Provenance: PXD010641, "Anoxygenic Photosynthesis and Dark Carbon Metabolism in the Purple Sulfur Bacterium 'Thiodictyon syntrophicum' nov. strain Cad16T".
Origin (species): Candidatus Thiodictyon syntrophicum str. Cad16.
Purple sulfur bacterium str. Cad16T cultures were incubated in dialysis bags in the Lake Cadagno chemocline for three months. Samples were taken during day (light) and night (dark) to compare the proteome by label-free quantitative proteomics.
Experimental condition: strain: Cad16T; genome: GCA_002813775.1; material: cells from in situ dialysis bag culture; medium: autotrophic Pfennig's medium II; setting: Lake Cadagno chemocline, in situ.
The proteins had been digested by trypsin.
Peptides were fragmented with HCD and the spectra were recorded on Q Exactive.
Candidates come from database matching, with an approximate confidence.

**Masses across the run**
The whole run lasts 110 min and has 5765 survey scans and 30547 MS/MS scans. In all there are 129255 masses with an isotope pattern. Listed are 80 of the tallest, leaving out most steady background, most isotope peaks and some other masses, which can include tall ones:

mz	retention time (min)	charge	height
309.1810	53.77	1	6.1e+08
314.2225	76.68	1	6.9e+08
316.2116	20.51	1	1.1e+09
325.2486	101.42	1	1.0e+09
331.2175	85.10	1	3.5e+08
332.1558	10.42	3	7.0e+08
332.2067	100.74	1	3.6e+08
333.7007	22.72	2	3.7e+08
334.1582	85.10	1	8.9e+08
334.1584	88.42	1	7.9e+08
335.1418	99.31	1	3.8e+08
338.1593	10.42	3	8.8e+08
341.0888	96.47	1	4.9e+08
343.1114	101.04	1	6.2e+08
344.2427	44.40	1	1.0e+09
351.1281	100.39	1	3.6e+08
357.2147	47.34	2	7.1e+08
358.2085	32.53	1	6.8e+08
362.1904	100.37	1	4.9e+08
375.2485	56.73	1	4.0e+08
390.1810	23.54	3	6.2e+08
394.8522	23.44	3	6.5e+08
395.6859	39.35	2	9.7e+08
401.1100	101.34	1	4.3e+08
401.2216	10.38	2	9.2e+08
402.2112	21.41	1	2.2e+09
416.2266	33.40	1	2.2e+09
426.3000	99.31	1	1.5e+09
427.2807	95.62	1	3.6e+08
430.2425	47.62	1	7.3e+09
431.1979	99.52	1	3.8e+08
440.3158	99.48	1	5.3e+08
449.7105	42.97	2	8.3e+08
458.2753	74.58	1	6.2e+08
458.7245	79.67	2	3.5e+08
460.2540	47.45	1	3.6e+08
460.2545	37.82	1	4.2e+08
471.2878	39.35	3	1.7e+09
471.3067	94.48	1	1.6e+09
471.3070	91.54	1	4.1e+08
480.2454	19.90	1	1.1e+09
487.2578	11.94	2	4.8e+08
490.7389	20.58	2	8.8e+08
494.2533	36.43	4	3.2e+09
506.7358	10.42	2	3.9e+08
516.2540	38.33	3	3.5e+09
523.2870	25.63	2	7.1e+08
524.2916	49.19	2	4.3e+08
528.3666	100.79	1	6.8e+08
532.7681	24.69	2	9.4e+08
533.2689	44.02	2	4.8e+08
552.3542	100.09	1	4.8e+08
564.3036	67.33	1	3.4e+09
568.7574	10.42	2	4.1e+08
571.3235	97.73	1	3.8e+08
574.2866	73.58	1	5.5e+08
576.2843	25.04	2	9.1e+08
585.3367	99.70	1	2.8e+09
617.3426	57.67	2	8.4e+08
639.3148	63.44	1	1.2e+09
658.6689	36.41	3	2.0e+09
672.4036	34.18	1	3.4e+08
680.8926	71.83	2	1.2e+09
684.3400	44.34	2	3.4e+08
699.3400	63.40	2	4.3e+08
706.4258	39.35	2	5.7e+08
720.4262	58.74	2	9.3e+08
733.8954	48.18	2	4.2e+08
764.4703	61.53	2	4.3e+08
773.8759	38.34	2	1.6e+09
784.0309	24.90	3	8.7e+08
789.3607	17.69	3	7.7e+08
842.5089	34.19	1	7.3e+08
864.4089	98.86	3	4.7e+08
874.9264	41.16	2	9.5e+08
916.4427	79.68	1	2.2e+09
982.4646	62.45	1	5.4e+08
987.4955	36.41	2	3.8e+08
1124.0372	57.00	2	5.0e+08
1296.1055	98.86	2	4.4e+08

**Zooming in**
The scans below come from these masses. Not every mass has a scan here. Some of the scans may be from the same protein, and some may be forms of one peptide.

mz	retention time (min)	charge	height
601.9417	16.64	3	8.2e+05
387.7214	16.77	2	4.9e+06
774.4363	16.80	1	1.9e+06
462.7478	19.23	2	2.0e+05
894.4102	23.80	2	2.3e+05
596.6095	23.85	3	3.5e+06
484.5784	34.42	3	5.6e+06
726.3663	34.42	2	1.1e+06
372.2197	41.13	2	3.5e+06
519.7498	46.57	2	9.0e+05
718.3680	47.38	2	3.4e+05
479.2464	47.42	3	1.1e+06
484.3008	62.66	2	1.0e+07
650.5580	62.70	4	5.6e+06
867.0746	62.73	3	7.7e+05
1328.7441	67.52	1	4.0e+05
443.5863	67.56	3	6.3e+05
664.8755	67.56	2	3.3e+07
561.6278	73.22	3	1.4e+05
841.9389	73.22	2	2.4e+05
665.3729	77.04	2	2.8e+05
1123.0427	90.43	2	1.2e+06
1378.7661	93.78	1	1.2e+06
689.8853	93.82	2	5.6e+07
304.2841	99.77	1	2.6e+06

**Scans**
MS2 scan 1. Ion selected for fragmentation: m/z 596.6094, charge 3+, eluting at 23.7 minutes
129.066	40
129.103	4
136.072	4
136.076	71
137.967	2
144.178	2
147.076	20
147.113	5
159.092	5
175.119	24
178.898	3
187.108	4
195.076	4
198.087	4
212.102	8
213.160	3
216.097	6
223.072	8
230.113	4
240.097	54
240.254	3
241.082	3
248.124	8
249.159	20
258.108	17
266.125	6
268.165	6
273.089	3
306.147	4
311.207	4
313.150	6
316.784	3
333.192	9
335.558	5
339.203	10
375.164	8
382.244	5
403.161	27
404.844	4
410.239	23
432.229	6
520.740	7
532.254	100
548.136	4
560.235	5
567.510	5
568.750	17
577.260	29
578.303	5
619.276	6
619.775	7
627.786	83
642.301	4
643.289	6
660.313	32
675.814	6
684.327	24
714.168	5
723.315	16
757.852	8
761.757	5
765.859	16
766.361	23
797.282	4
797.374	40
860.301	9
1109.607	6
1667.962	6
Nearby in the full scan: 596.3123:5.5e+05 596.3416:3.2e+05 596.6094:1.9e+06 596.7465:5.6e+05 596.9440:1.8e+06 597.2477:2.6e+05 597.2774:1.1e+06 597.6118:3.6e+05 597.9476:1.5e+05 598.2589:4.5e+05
Putative peptide: EQYLTNNQHQPMER - 99%
Identified fragments: 175.119 y1, 532.254 y4, 660.313 y5, 797.374 y6, 577.260 y9++, 627.786 y10++, 684.327 y11++, 765.859 y12++, 258.108 b2, 642.301 y5-H2O, 643.289 y5-NH3, 568.750 y9-NH3++, 619.276 y10-NH3++, 675.814 y11-NH3++, 240.097 b2-H2O, 241.082 b2-NH3, 403.161 b3-H2O, 619.775 b10-H2O++, 230.113 a2, 198.087 internal TN-H2O, 216.097 internal TN, 266.125 internal QH, 136.076 immonium Y, 766.361 y12++ iso1

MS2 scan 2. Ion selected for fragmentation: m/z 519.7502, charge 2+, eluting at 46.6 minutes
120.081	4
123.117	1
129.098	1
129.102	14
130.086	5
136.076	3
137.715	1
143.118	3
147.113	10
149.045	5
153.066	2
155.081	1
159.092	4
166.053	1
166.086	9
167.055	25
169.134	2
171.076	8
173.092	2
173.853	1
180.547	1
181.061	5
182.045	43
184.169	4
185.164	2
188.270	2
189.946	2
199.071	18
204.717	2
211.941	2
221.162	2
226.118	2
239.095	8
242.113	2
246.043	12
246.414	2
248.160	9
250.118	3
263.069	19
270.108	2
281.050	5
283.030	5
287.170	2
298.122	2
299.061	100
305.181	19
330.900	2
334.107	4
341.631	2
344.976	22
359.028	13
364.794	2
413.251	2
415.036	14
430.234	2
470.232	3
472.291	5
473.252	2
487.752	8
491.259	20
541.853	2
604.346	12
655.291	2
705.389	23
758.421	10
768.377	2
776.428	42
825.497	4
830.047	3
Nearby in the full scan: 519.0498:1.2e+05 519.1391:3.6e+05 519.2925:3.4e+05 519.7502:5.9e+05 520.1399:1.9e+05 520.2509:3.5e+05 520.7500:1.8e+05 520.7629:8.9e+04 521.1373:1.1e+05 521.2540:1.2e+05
Putative peptide: DM[Oxidation]ATLWGTK - 99%
Identified fragments: 147.113 y1, 248.160 y2, 305.181 y3, 491.259 y4, 604.346 y5, 705.389 y6, 776.428 y7, 263.069 b2, 334.107 b3, 129.102 y1-H2O, 130.086 y1-NH3, 287.170 y3-H2O, 473.252 y4-H2O, 758.421 y7-H2O, 199.071 b2-CH4SO, 270.108 b3-CH4SO, 487.752 precursor-CH4SO++, 159.092 immonium W

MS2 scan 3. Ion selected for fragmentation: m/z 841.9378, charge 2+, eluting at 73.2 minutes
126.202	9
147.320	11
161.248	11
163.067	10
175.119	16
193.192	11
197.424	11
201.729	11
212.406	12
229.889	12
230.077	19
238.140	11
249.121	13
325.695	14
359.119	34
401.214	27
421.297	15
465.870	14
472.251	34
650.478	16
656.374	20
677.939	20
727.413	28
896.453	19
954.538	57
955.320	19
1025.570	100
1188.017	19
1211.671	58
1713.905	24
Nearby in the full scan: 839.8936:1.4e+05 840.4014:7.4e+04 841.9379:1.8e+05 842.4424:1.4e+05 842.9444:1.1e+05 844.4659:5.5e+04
Putative peptide: NDELSVAQVAALAPER - 99%
Identified fragments: 175.119 y1, 401.214 y3, 472.251 y4, 656.374 y6, 727.413 y7, 954.538 y9, 1025.570 y10, 1211.671 y12, 230.077 b2, 359.119 b3

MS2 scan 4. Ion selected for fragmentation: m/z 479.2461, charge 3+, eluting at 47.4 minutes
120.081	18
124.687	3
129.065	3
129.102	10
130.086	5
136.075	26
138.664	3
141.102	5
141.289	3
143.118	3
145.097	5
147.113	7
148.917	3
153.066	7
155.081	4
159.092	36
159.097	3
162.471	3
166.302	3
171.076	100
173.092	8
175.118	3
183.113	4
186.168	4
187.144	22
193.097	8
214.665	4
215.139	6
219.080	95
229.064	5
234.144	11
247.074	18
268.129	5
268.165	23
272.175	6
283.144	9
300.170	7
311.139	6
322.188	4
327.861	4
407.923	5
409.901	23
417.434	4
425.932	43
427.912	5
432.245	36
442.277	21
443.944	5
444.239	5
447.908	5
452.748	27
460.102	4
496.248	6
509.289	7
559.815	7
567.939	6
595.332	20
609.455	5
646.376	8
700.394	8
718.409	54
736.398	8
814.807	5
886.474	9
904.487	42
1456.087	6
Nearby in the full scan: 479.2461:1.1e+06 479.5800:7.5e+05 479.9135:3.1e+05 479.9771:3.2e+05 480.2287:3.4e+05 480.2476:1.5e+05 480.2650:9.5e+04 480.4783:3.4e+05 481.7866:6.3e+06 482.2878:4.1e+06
Putative peptide: DMATLWGTKPTSK - 99%
Identified fragments: 147.113 y1, 234.144 y2, 432.245 y4, 718.409 y7, 904.487 y8, 452.748 y8++, 509.289 y9++, 559.815 y10++, 595.332 y11++, 247.074 b2, 129.102 y1-H2O, 130.086 y1-NH3, 159.097 y3-H2O++, 700.394 y7-H2O, 886.474 y8-H2O, 444.239 y8-NH3++, 229.064 b2-H2O, 219.080 a2, 145.097 internal AT-CO, 155.081 internal AT-H2O, 173.092 internal AT, 187.144 internal TL-CO, 215.139 internal TL, 272.175 internal LW-CO, 300.170 internal LW, 159.092 immonium W

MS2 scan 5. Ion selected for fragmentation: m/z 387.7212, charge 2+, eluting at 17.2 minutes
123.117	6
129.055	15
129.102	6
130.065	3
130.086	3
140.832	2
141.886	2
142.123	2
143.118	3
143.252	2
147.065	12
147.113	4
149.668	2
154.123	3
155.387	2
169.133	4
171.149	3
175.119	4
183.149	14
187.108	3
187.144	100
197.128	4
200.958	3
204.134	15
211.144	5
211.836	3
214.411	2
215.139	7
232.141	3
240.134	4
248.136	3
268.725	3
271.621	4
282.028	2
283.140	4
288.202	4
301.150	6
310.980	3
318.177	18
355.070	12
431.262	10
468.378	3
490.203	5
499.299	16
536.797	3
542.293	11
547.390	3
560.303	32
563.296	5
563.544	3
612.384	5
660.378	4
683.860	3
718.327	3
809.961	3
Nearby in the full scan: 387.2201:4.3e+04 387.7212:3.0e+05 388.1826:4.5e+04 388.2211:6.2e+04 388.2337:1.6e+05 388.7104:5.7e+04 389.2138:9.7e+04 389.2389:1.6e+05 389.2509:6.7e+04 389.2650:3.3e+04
Putative peptide: TIEINGK - 99%
Identified fragments: 147.113 y1, 204.134 y2, 318.177 y3, 431.262 y4, 560.303 y5, 215.139 b2, 129.102 y1-H2O, 130.086 y1-NH3, 187.108 y2-NH3, 301.150 y3-NH3, 542.293 y5-H2O, 197.128 b2-H2O, 187.144 a2

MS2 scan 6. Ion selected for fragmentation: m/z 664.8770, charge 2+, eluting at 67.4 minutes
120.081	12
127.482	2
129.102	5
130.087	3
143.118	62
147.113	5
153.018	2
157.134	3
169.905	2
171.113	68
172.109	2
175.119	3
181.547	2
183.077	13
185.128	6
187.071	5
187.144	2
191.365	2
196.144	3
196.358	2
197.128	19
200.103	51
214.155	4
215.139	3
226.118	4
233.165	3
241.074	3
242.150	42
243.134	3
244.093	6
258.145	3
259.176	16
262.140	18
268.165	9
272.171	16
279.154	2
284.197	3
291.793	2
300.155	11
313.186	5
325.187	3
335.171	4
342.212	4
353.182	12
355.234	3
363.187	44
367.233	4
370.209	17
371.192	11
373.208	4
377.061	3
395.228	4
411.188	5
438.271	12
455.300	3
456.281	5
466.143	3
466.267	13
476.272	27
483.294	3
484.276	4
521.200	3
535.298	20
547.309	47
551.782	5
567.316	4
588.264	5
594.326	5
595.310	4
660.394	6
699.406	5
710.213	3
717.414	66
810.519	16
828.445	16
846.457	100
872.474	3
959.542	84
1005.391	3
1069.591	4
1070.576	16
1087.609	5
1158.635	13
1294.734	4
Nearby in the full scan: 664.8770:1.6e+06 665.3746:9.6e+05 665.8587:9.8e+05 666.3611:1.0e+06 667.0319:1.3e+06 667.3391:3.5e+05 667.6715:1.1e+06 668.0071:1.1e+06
Putative peptide: GLAQIEGIALTDK - 99%
Identified fragments: 147.113 y1, 262.140 y2, 363.187 y3, 476.272 y4, 547.309 y5, 660.394 y6, 717.414 y7, 846.457 y8, 959.542 y9, 1087.609 y10, 1158.635 y11, 171.113 b2, 242.150 b3, 370.209 b4, 483.294 b5, 129.102 y1-H2O, 130.087 y1-NH3, 699.406 y7-H2O, 828.445 y8-H2O, 1069.591 y10-H2O, 1070.576 y10-NH3, 535.298 y10-H2O++, 353.182 b4-NH3, 466.267 b5-NH3, 594.326 b6-H2O, 595.310 b6-NH3, 143.118 a2, 214.155 a3, 342.212 a4, 455.300 a5, 157.134 internal LA-CO, 172.109 internal AQ-CO, 185.128 internal LA, 187.071 internal EG, 187.144 internal LT-CO, 197.128 internal LT-H2O, 200.103 internal AQ, 215.139 internal LT, 243.134 internal IE, 300.155 internal IEG, 313.186 internal LAQ, 355.234 internal GIAL, 371.192 internal QIE

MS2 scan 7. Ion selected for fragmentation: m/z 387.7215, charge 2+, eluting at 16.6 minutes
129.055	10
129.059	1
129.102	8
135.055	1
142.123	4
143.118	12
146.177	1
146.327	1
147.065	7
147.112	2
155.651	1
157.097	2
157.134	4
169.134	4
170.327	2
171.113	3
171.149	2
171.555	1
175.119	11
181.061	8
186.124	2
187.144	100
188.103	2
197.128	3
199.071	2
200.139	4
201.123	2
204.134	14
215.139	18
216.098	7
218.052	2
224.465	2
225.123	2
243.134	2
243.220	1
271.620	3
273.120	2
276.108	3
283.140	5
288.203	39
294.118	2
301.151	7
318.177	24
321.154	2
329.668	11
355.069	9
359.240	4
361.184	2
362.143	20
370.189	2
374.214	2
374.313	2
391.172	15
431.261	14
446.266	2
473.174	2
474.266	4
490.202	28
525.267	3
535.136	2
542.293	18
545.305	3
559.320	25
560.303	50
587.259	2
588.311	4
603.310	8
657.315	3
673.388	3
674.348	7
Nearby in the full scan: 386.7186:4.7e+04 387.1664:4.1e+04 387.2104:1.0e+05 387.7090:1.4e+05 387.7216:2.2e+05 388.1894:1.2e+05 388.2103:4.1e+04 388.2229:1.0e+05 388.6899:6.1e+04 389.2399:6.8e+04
Same precursor as scan 5. The peaks in common include that scan's b2, y1, y2, y3, y4 and y5.
Putative peptide: TIEINGK - 99%
Identified fragments: 147.112 y1, 204.134 y2, 318.177 y3, 431.261 y4, 560.303 y5, 673.388 y6, 215.139 b2, 129.102 y1-H2O, 186.124 y2-H2O, 301.151 y3-NH3, 542.293 y5-H2O, 197.128 b2-H2O, 187.144 a2, 225.123 internal IE-H2O, 243.134 internal IE

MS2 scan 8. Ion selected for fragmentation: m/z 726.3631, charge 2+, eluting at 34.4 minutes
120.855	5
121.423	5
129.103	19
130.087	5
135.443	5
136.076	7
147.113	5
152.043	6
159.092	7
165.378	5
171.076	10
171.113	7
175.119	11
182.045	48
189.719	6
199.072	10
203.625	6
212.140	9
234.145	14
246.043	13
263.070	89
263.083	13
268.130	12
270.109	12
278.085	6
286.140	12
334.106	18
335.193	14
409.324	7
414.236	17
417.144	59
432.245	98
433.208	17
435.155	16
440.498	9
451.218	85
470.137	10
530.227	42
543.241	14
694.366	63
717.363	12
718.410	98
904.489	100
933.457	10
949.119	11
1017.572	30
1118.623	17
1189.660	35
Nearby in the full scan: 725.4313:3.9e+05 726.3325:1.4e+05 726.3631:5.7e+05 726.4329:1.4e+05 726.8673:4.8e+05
Against scan 4, this peptide measures about 16.00 Da heavier. The peaks in common include that scan's y1, y2, y4, y7 and y8. Shifted by that mass: scan 4's b2 to 263.070.
Putative peptide: DM[Oxidation]ATLWGTKPTSK - 99%
Identified fragments: 147.113 y1, 234.145 y2, 335.193 y3, 432.245 y4, 718.410 y7, 904.489 y8, 1017.572 y9, 1118.623 y10, 1189.660 y11, 263.070 b2, 334.106 b3, 435.155 b4, 129.103 y1-H2O, 130.087 y1-NH3, 414.236 y4-H2O, 199.072 b2-CH4SO, 270.109 b3-CH4SO, 417.144 b4-H2O, 530.227 b5-H2O, 694.366 precursor-CH4SO++, 717.363 precursor-H2O++, 268.130 internal PTS-H2O, 286.140 internal PTS, 433.208 internal M[Oxidation]ATL, 159.092 immonium W

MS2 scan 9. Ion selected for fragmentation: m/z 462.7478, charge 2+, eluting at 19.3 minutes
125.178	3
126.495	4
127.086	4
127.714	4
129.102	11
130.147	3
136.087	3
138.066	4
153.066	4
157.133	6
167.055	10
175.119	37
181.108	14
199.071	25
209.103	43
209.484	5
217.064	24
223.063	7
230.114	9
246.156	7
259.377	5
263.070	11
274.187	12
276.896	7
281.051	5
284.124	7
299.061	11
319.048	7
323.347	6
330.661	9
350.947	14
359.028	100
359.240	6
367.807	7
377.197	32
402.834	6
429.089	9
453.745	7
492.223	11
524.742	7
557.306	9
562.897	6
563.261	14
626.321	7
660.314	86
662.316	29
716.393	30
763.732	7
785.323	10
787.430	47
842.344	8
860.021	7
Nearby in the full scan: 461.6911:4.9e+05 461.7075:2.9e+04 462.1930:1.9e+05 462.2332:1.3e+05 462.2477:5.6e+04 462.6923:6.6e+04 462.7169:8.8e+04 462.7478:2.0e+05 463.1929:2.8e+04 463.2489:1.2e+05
Putative peptide: HAIEDLAR - 99%
Identified fragments: 175.119 y1, 246.156 y2, 359.240 y3, 716.393 y6, 787.430 y7, 209.103 b2, 181.108 a2, 453.745 precursor-H2O++
Likely co-fragmented peptide: M[Oxidation]DPADMAR, 2+, precursor 461.69. Ions: 263.070 b2, 377.197 y3, 492.223 y4, 563.261 y5, 660.314 y6

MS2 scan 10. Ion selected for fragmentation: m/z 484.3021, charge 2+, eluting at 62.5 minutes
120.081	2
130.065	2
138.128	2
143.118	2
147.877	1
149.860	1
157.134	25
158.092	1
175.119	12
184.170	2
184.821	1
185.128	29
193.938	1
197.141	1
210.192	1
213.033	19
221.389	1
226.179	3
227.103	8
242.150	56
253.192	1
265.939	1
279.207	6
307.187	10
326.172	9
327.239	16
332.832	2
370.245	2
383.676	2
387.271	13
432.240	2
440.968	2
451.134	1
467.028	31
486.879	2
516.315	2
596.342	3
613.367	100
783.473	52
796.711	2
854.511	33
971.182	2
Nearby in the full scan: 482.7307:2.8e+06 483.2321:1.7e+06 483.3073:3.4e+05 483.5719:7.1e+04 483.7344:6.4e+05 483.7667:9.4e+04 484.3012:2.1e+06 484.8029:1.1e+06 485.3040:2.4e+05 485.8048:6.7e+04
Putative peptide: IAGLPEVLR - 99%
Identified fragments: 175.119 y1, 387.271 y3, 516.315 y4, 613.367 y5, 307.187 y5++, 783.473 y7, 854.511 y8, 185.128 b2, 242.150 b3, 158.092 y1-NH3, 370.245 y3-NH3, 596.342 y5-NH3, 157.134 a2, 227.103 internal PE, 326.172 internal PEV

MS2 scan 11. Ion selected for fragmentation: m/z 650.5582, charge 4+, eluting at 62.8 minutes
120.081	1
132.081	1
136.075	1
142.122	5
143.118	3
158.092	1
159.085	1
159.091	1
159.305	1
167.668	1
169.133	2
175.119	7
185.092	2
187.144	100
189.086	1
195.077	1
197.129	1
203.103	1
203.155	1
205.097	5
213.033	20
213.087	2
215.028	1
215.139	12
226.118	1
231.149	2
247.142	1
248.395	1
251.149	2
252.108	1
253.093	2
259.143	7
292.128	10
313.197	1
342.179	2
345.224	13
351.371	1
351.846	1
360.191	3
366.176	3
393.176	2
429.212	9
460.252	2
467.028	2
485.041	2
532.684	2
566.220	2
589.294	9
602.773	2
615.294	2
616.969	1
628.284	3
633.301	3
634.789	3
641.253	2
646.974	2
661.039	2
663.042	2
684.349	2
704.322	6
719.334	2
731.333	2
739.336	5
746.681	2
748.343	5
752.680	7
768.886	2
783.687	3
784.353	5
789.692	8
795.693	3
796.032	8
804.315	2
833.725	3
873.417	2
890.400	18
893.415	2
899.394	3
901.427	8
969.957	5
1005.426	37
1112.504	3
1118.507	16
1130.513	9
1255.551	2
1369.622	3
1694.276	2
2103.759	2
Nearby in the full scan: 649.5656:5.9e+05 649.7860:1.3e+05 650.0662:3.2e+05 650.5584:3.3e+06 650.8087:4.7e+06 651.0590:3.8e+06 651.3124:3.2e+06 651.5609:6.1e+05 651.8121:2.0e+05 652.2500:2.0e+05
Putative peptide: TIETTDHGYLVNHLDWDEDVAR - 99%
Identified fragments: 175.119 y1, 345.224 y3, 460.252 y4, 589.294 y5, 704.322 y6, 890.400 y7, 1005.426 y8, 1118.507 y9, 628.284 y10++, 1369.622 y11, 901.427 y15++, 969.957 y16++, 646.974 y16+++, 752.680 y19+++, 795.693 y20+++, 215.139 b2, 158.092 y1-NH3, 197.129 b2-H2O, 187.144 a2, 185.092 internal TT-H2O, 203.103 internal TT, 251.149 internal HL, 252.108 internal NH, 253.093 internal DH, 366.176 internal HLD, 136.075 immonium Y, 159.091 immonium W, 796.032 y20+++ iso1

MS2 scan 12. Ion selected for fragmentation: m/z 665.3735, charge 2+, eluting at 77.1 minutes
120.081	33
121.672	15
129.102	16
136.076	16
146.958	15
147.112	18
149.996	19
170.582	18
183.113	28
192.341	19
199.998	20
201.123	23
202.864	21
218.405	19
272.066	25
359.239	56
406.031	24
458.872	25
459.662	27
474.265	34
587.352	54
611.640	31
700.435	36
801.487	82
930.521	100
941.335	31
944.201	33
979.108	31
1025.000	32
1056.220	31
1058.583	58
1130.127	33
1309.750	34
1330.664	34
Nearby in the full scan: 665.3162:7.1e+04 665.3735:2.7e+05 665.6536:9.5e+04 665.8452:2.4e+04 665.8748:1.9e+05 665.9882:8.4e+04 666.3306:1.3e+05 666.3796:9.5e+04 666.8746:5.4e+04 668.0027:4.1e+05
Putative peptide: LSAGAETLLDLAR - 99%
Identified fragments: 359.239 y3, 474.265 y4, 587.352 y5, 700.435 y6, 801.487 y7, 930.521 y8, 1058.583 y10, 201.123 b2, 183.113 b2-H2O

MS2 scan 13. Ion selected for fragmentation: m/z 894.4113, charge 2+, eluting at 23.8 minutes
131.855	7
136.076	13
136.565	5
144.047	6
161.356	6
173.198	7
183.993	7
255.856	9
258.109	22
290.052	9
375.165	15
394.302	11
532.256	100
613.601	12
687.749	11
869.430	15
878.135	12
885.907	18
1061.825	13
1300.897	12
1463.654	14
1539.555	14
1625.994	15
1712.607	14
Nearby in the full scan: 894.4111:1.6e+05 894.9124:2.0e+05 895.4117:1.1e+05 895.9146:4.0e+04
Putative peptide: EQYLTNNQHQPMER - 60%
Identified fragments: 532.256 y4, 258.109 b2, 885.907 precursor-NH3++, 136.076 immonium Y

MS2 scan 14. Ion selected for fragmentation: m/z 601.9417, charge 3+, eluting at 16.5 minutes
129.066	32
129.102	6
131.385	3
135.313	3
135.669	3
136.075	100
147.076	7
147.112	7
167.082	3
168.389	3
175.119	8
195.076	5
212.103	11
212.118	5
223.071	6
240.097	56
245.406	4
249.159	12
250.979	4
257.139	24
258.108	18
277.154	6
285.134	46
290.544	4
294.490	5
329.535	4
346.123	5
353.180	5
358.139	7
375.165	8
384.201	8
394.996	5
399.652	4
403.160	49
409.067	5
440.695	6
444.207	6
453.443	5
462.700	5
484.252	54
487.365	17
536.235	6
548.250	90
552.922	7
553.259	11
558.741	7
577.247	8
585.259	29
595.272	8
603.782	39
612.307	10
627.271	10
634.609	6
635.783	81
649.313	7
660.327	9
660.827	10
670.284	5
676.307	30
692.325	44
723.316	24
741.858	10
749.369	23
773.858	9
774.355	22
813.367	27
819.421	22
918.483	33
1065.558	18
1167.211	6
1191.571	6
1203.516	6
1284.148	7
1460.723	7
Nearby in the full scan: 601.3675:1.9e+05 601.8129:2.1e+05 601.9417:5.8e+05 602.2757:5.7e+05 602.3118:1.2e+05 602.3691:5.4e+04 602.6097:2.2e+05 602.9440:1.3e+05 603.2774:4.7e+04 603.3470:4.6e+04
Against scan 1, this peptide measures about 16.00 Da heavier. Recurring here: scan 1's b2 and y1. Shifted by that mass, divided by the ion's charge: scan 1's y4 to 548.250, y5 to 676.307, y6 to 813.367, y9++ to 585.259, y10++ to 635.783.
Putative peptide: EQYLTNNQHQPM[Oxidation]ER - 99%
Identified fragments: 175.119 y1, 548.250 y4, 676.307 y5, 813.367 y6, 585.259 y9++, 635.783 y10++, 692.325 y11++, 773.858 y12++, 258.108 b2, 484.252 y4-CH4SO, 612.307 y5-CH4SO, 749.369 y6-CH4SO, 462.700 y7-NH3++, 553.259 y9-CH4SO++, 603.782 y10-CH4SO++, 627.271 y10-NH3++, 660.327 y11-CH4SO++, 741.858 y12-CH4SO++, 240.097 b2-H2O, 403.160 b3-H2O, 249.159 internal YL-CO, 277.154 internal YL, 136.075 immonium Y, 660.827 y11-CH4SO++ iso1
Likely co-fragmented peptide: HFVAVSTNAEK, 2+, precursor 601.81. Ions: 147.112 y1, 285.134 b2, 384.201 b3, 649.313 y6, 819.421 y8, 918.483 y9, 1065.558 y10

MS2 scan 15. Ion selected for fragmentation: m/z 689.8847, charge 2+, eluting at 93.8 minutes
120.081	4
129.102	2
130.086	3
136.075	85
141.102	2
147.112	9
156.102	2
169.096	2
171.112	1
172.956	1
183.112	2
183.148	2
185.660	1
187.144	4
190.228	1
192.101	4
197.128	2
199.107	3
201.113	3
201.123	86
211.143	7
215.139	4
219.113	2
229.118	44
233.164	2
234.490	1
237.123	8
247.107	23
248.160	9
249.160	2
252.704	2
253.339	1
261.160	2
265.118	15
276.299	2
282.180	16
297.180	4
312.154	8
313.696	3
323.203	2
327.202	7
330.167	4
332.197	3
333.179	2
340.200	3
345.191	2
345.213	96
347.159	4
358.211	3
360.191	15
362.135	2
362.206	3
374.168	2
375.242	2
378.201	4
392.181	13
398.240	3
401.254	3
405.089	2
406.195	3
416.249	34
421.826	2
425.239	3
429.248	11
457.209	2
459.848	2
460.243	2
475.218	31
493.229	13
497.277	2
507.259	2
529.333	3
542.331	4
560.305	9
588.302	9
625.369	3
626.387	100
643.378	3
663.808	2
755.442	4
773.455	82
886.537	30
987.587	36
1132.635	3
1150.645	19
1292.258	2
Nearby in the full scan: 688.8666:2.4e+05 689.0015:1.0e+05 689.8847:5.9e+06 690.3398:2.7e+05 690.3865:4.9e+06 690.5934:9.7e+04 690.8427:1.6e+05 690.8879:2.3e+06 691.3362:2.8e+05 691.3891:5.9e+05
Putative peptide: DLYTLFPLAPTK - 99%
Identified fragments: 147.112 y1, 248.160 y2, 345.213 y3, 416.249 y4, 529.333 y5, 626.387 y6, 313.696 y6++, 773.455 y7, 886.537 y8, 987.587 y9, 1150.645 y10, 229.118 b2, 392.181 b3, 493.229 b4, 129.102 y1-H2O, 130.086 y1-NH3, 327.202 y3-H2O, 398.240 y4-H2O, 755.442 y7-H2O, 1132.635 y10-H2O, 374.168 b3-H2O, 475.218 b4-H2O, 588.302 b5-H2O, 201.123 a2, 141.102 internal AP-CO, 169.096 internal AP, 171.112 internal PT-CO, 183.148 internal PL-CO, 187.144 internal TL-CO, 197.128 internal TL-H2O, 199.107 internal PT, 211.143 internal PL, 215.139 internal TL, 233.164 internal LF-CO, 237.123 internal YT-CO, 247.107 internal YT-H2O, 261.160 internal LF, 265.118 internal YT, 282.180 internal PLA, 358.211 internal LFP, 360.191 internal LYT-H2O, 362.206 internal TLF, 378.201 internal LYT, 429.248 internal FPLA, 120.081 immonium F, 136.075 immonium Y

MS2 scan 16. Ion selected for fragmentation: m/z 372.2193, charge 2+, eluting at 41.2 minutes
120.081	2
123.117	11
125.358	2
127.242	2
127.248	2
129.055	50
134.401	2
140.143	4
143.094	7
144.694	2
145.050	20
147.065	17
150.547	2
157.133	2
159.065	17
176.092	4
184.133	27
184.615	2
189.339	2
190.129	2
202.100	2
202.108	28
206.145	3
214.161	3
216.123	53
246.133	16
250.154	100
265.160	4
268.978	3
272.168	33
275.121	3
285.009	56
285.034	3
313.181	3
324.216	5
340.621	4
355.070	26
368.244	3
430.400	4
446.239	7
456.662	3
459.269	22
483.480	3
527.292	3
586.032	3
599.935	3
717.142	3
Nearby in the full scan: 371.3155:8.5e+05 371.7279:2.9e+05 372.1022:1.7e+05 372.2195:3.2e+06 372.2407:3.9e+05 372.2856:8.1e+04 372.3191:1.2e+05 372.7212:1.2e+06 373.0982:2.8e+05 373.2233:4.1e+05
Putative peptide: no reliable match

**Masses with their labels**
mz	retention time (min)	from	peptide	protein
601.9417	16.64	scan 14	EQYLTNNQHQPM[Oxidation]ER	Sulfurtransferase (A0A2K8UD37)
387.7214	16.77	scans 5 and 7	TIEINGK	Sulfurtransferase (A0A2K8UD37)
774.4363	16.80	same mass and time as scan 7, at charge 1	TIEINGK	Sulfurtransferase (A0A2K8UD37)
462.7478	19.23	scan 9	HAIEDLAR	Phosphorylase (A0A2K8UH26)
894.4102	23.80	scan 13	EQYLTNNQHQPMER (uncertain)	Sulfurtransferase (A0A2K8UD37), if the peptide is right
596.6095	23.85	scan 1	EQYLTNNQHQPMER	Sulfurtransferase (A0A2K8UD37)
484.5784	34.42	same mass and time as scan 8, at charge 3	DM[Oxidation]ATLWGTKPTSK	Sulfurtransferase (A0A2K8UD37)
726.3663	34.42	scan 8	DM[Oxidation]ATLWGTKPTSK	Sulfurtransferase (A0A2K8UD37)
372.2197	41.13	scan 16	unassigned	-
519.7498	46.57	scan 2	DM[Oxidation]ATLWGTK	Sulfurtransferase (A0A2K8UD37)
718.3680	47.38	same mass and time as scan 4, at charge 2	DMATLWGTKPTSK	Sulfurtransferase (A0A2K8UD37)
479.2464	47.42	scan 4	DMATLWGTKPTSK	Sulfurtransferase (A0A2K8UD37)
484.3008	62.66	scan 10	IAGLPEVLR	Sulfurtransferase (A0A2K8UD37)
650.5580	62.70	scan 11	TIETTDHGYLVNHLDWDEDVAR	Sulfurtransferase (A0A2K8UD37)
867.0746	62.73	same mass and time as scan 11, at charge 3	TIETTDHGYLVNHLDWDEDVAR	Sulfurtransferase (A0A2K8UD37)
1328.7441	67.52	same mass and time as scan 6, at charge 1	GLAQIEGIALTDK	Sulfurtransferase (A0A2K8UD37)
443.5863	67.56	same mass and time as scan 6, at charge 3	GLAQIEGIALTDK	Sulfurtransferase (A0A2K8UD37)
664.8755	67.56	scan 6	GLAQIEGIALTDK	Sulfurtransferase (A0A2K8UD37)
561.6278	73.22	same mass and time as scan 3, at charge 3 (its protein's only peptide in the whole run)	NDELSVAQVAALAPER	Anthranilate/aminodeoxychorismate synthase component II (A0A2K8UEV2) (rests on one peptide)
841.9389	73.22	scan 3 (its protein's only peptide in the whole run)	NDELSVAQVAALAPER	Anthranilate/aminodeoxychorismate synthase component II (A0A2K8UEV2) (rests on one peptide)
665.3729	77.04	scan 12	LSAGAETLLDLAR	Phosphorylase (A0A2K8UH26)
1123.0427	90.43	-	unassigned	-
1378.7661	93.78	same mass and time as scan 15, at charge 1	DLYTLFPLAPTK	Sulfurtransferase (A0A2K8UD37)
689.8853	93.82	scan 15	DLYTLFPLAPTK	Sulfurtransferase (A0A2K8UD37)
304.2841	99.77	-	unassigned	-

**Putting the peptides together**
- Scans 1, 2, 4, 5, 6, 7, 8, 10, 11, 14 and 15: 8 peptides of Sulfurtransferase (THSYN_22565, A0A2K8UD37, Candidatus Thiodictyon). These scans cover residues 2-43, 53-66, 71-95 and 100-108 of its 112 residues. Scan 13 may belong here too.
- Scans 9 and 12: 2 peptides of Phosphorylase (THSYN_19190, A0A2K8UH26, Candidatus Thiodictyon). These scans cover residues 333-340 and 1189-1201 of its 2857 residues.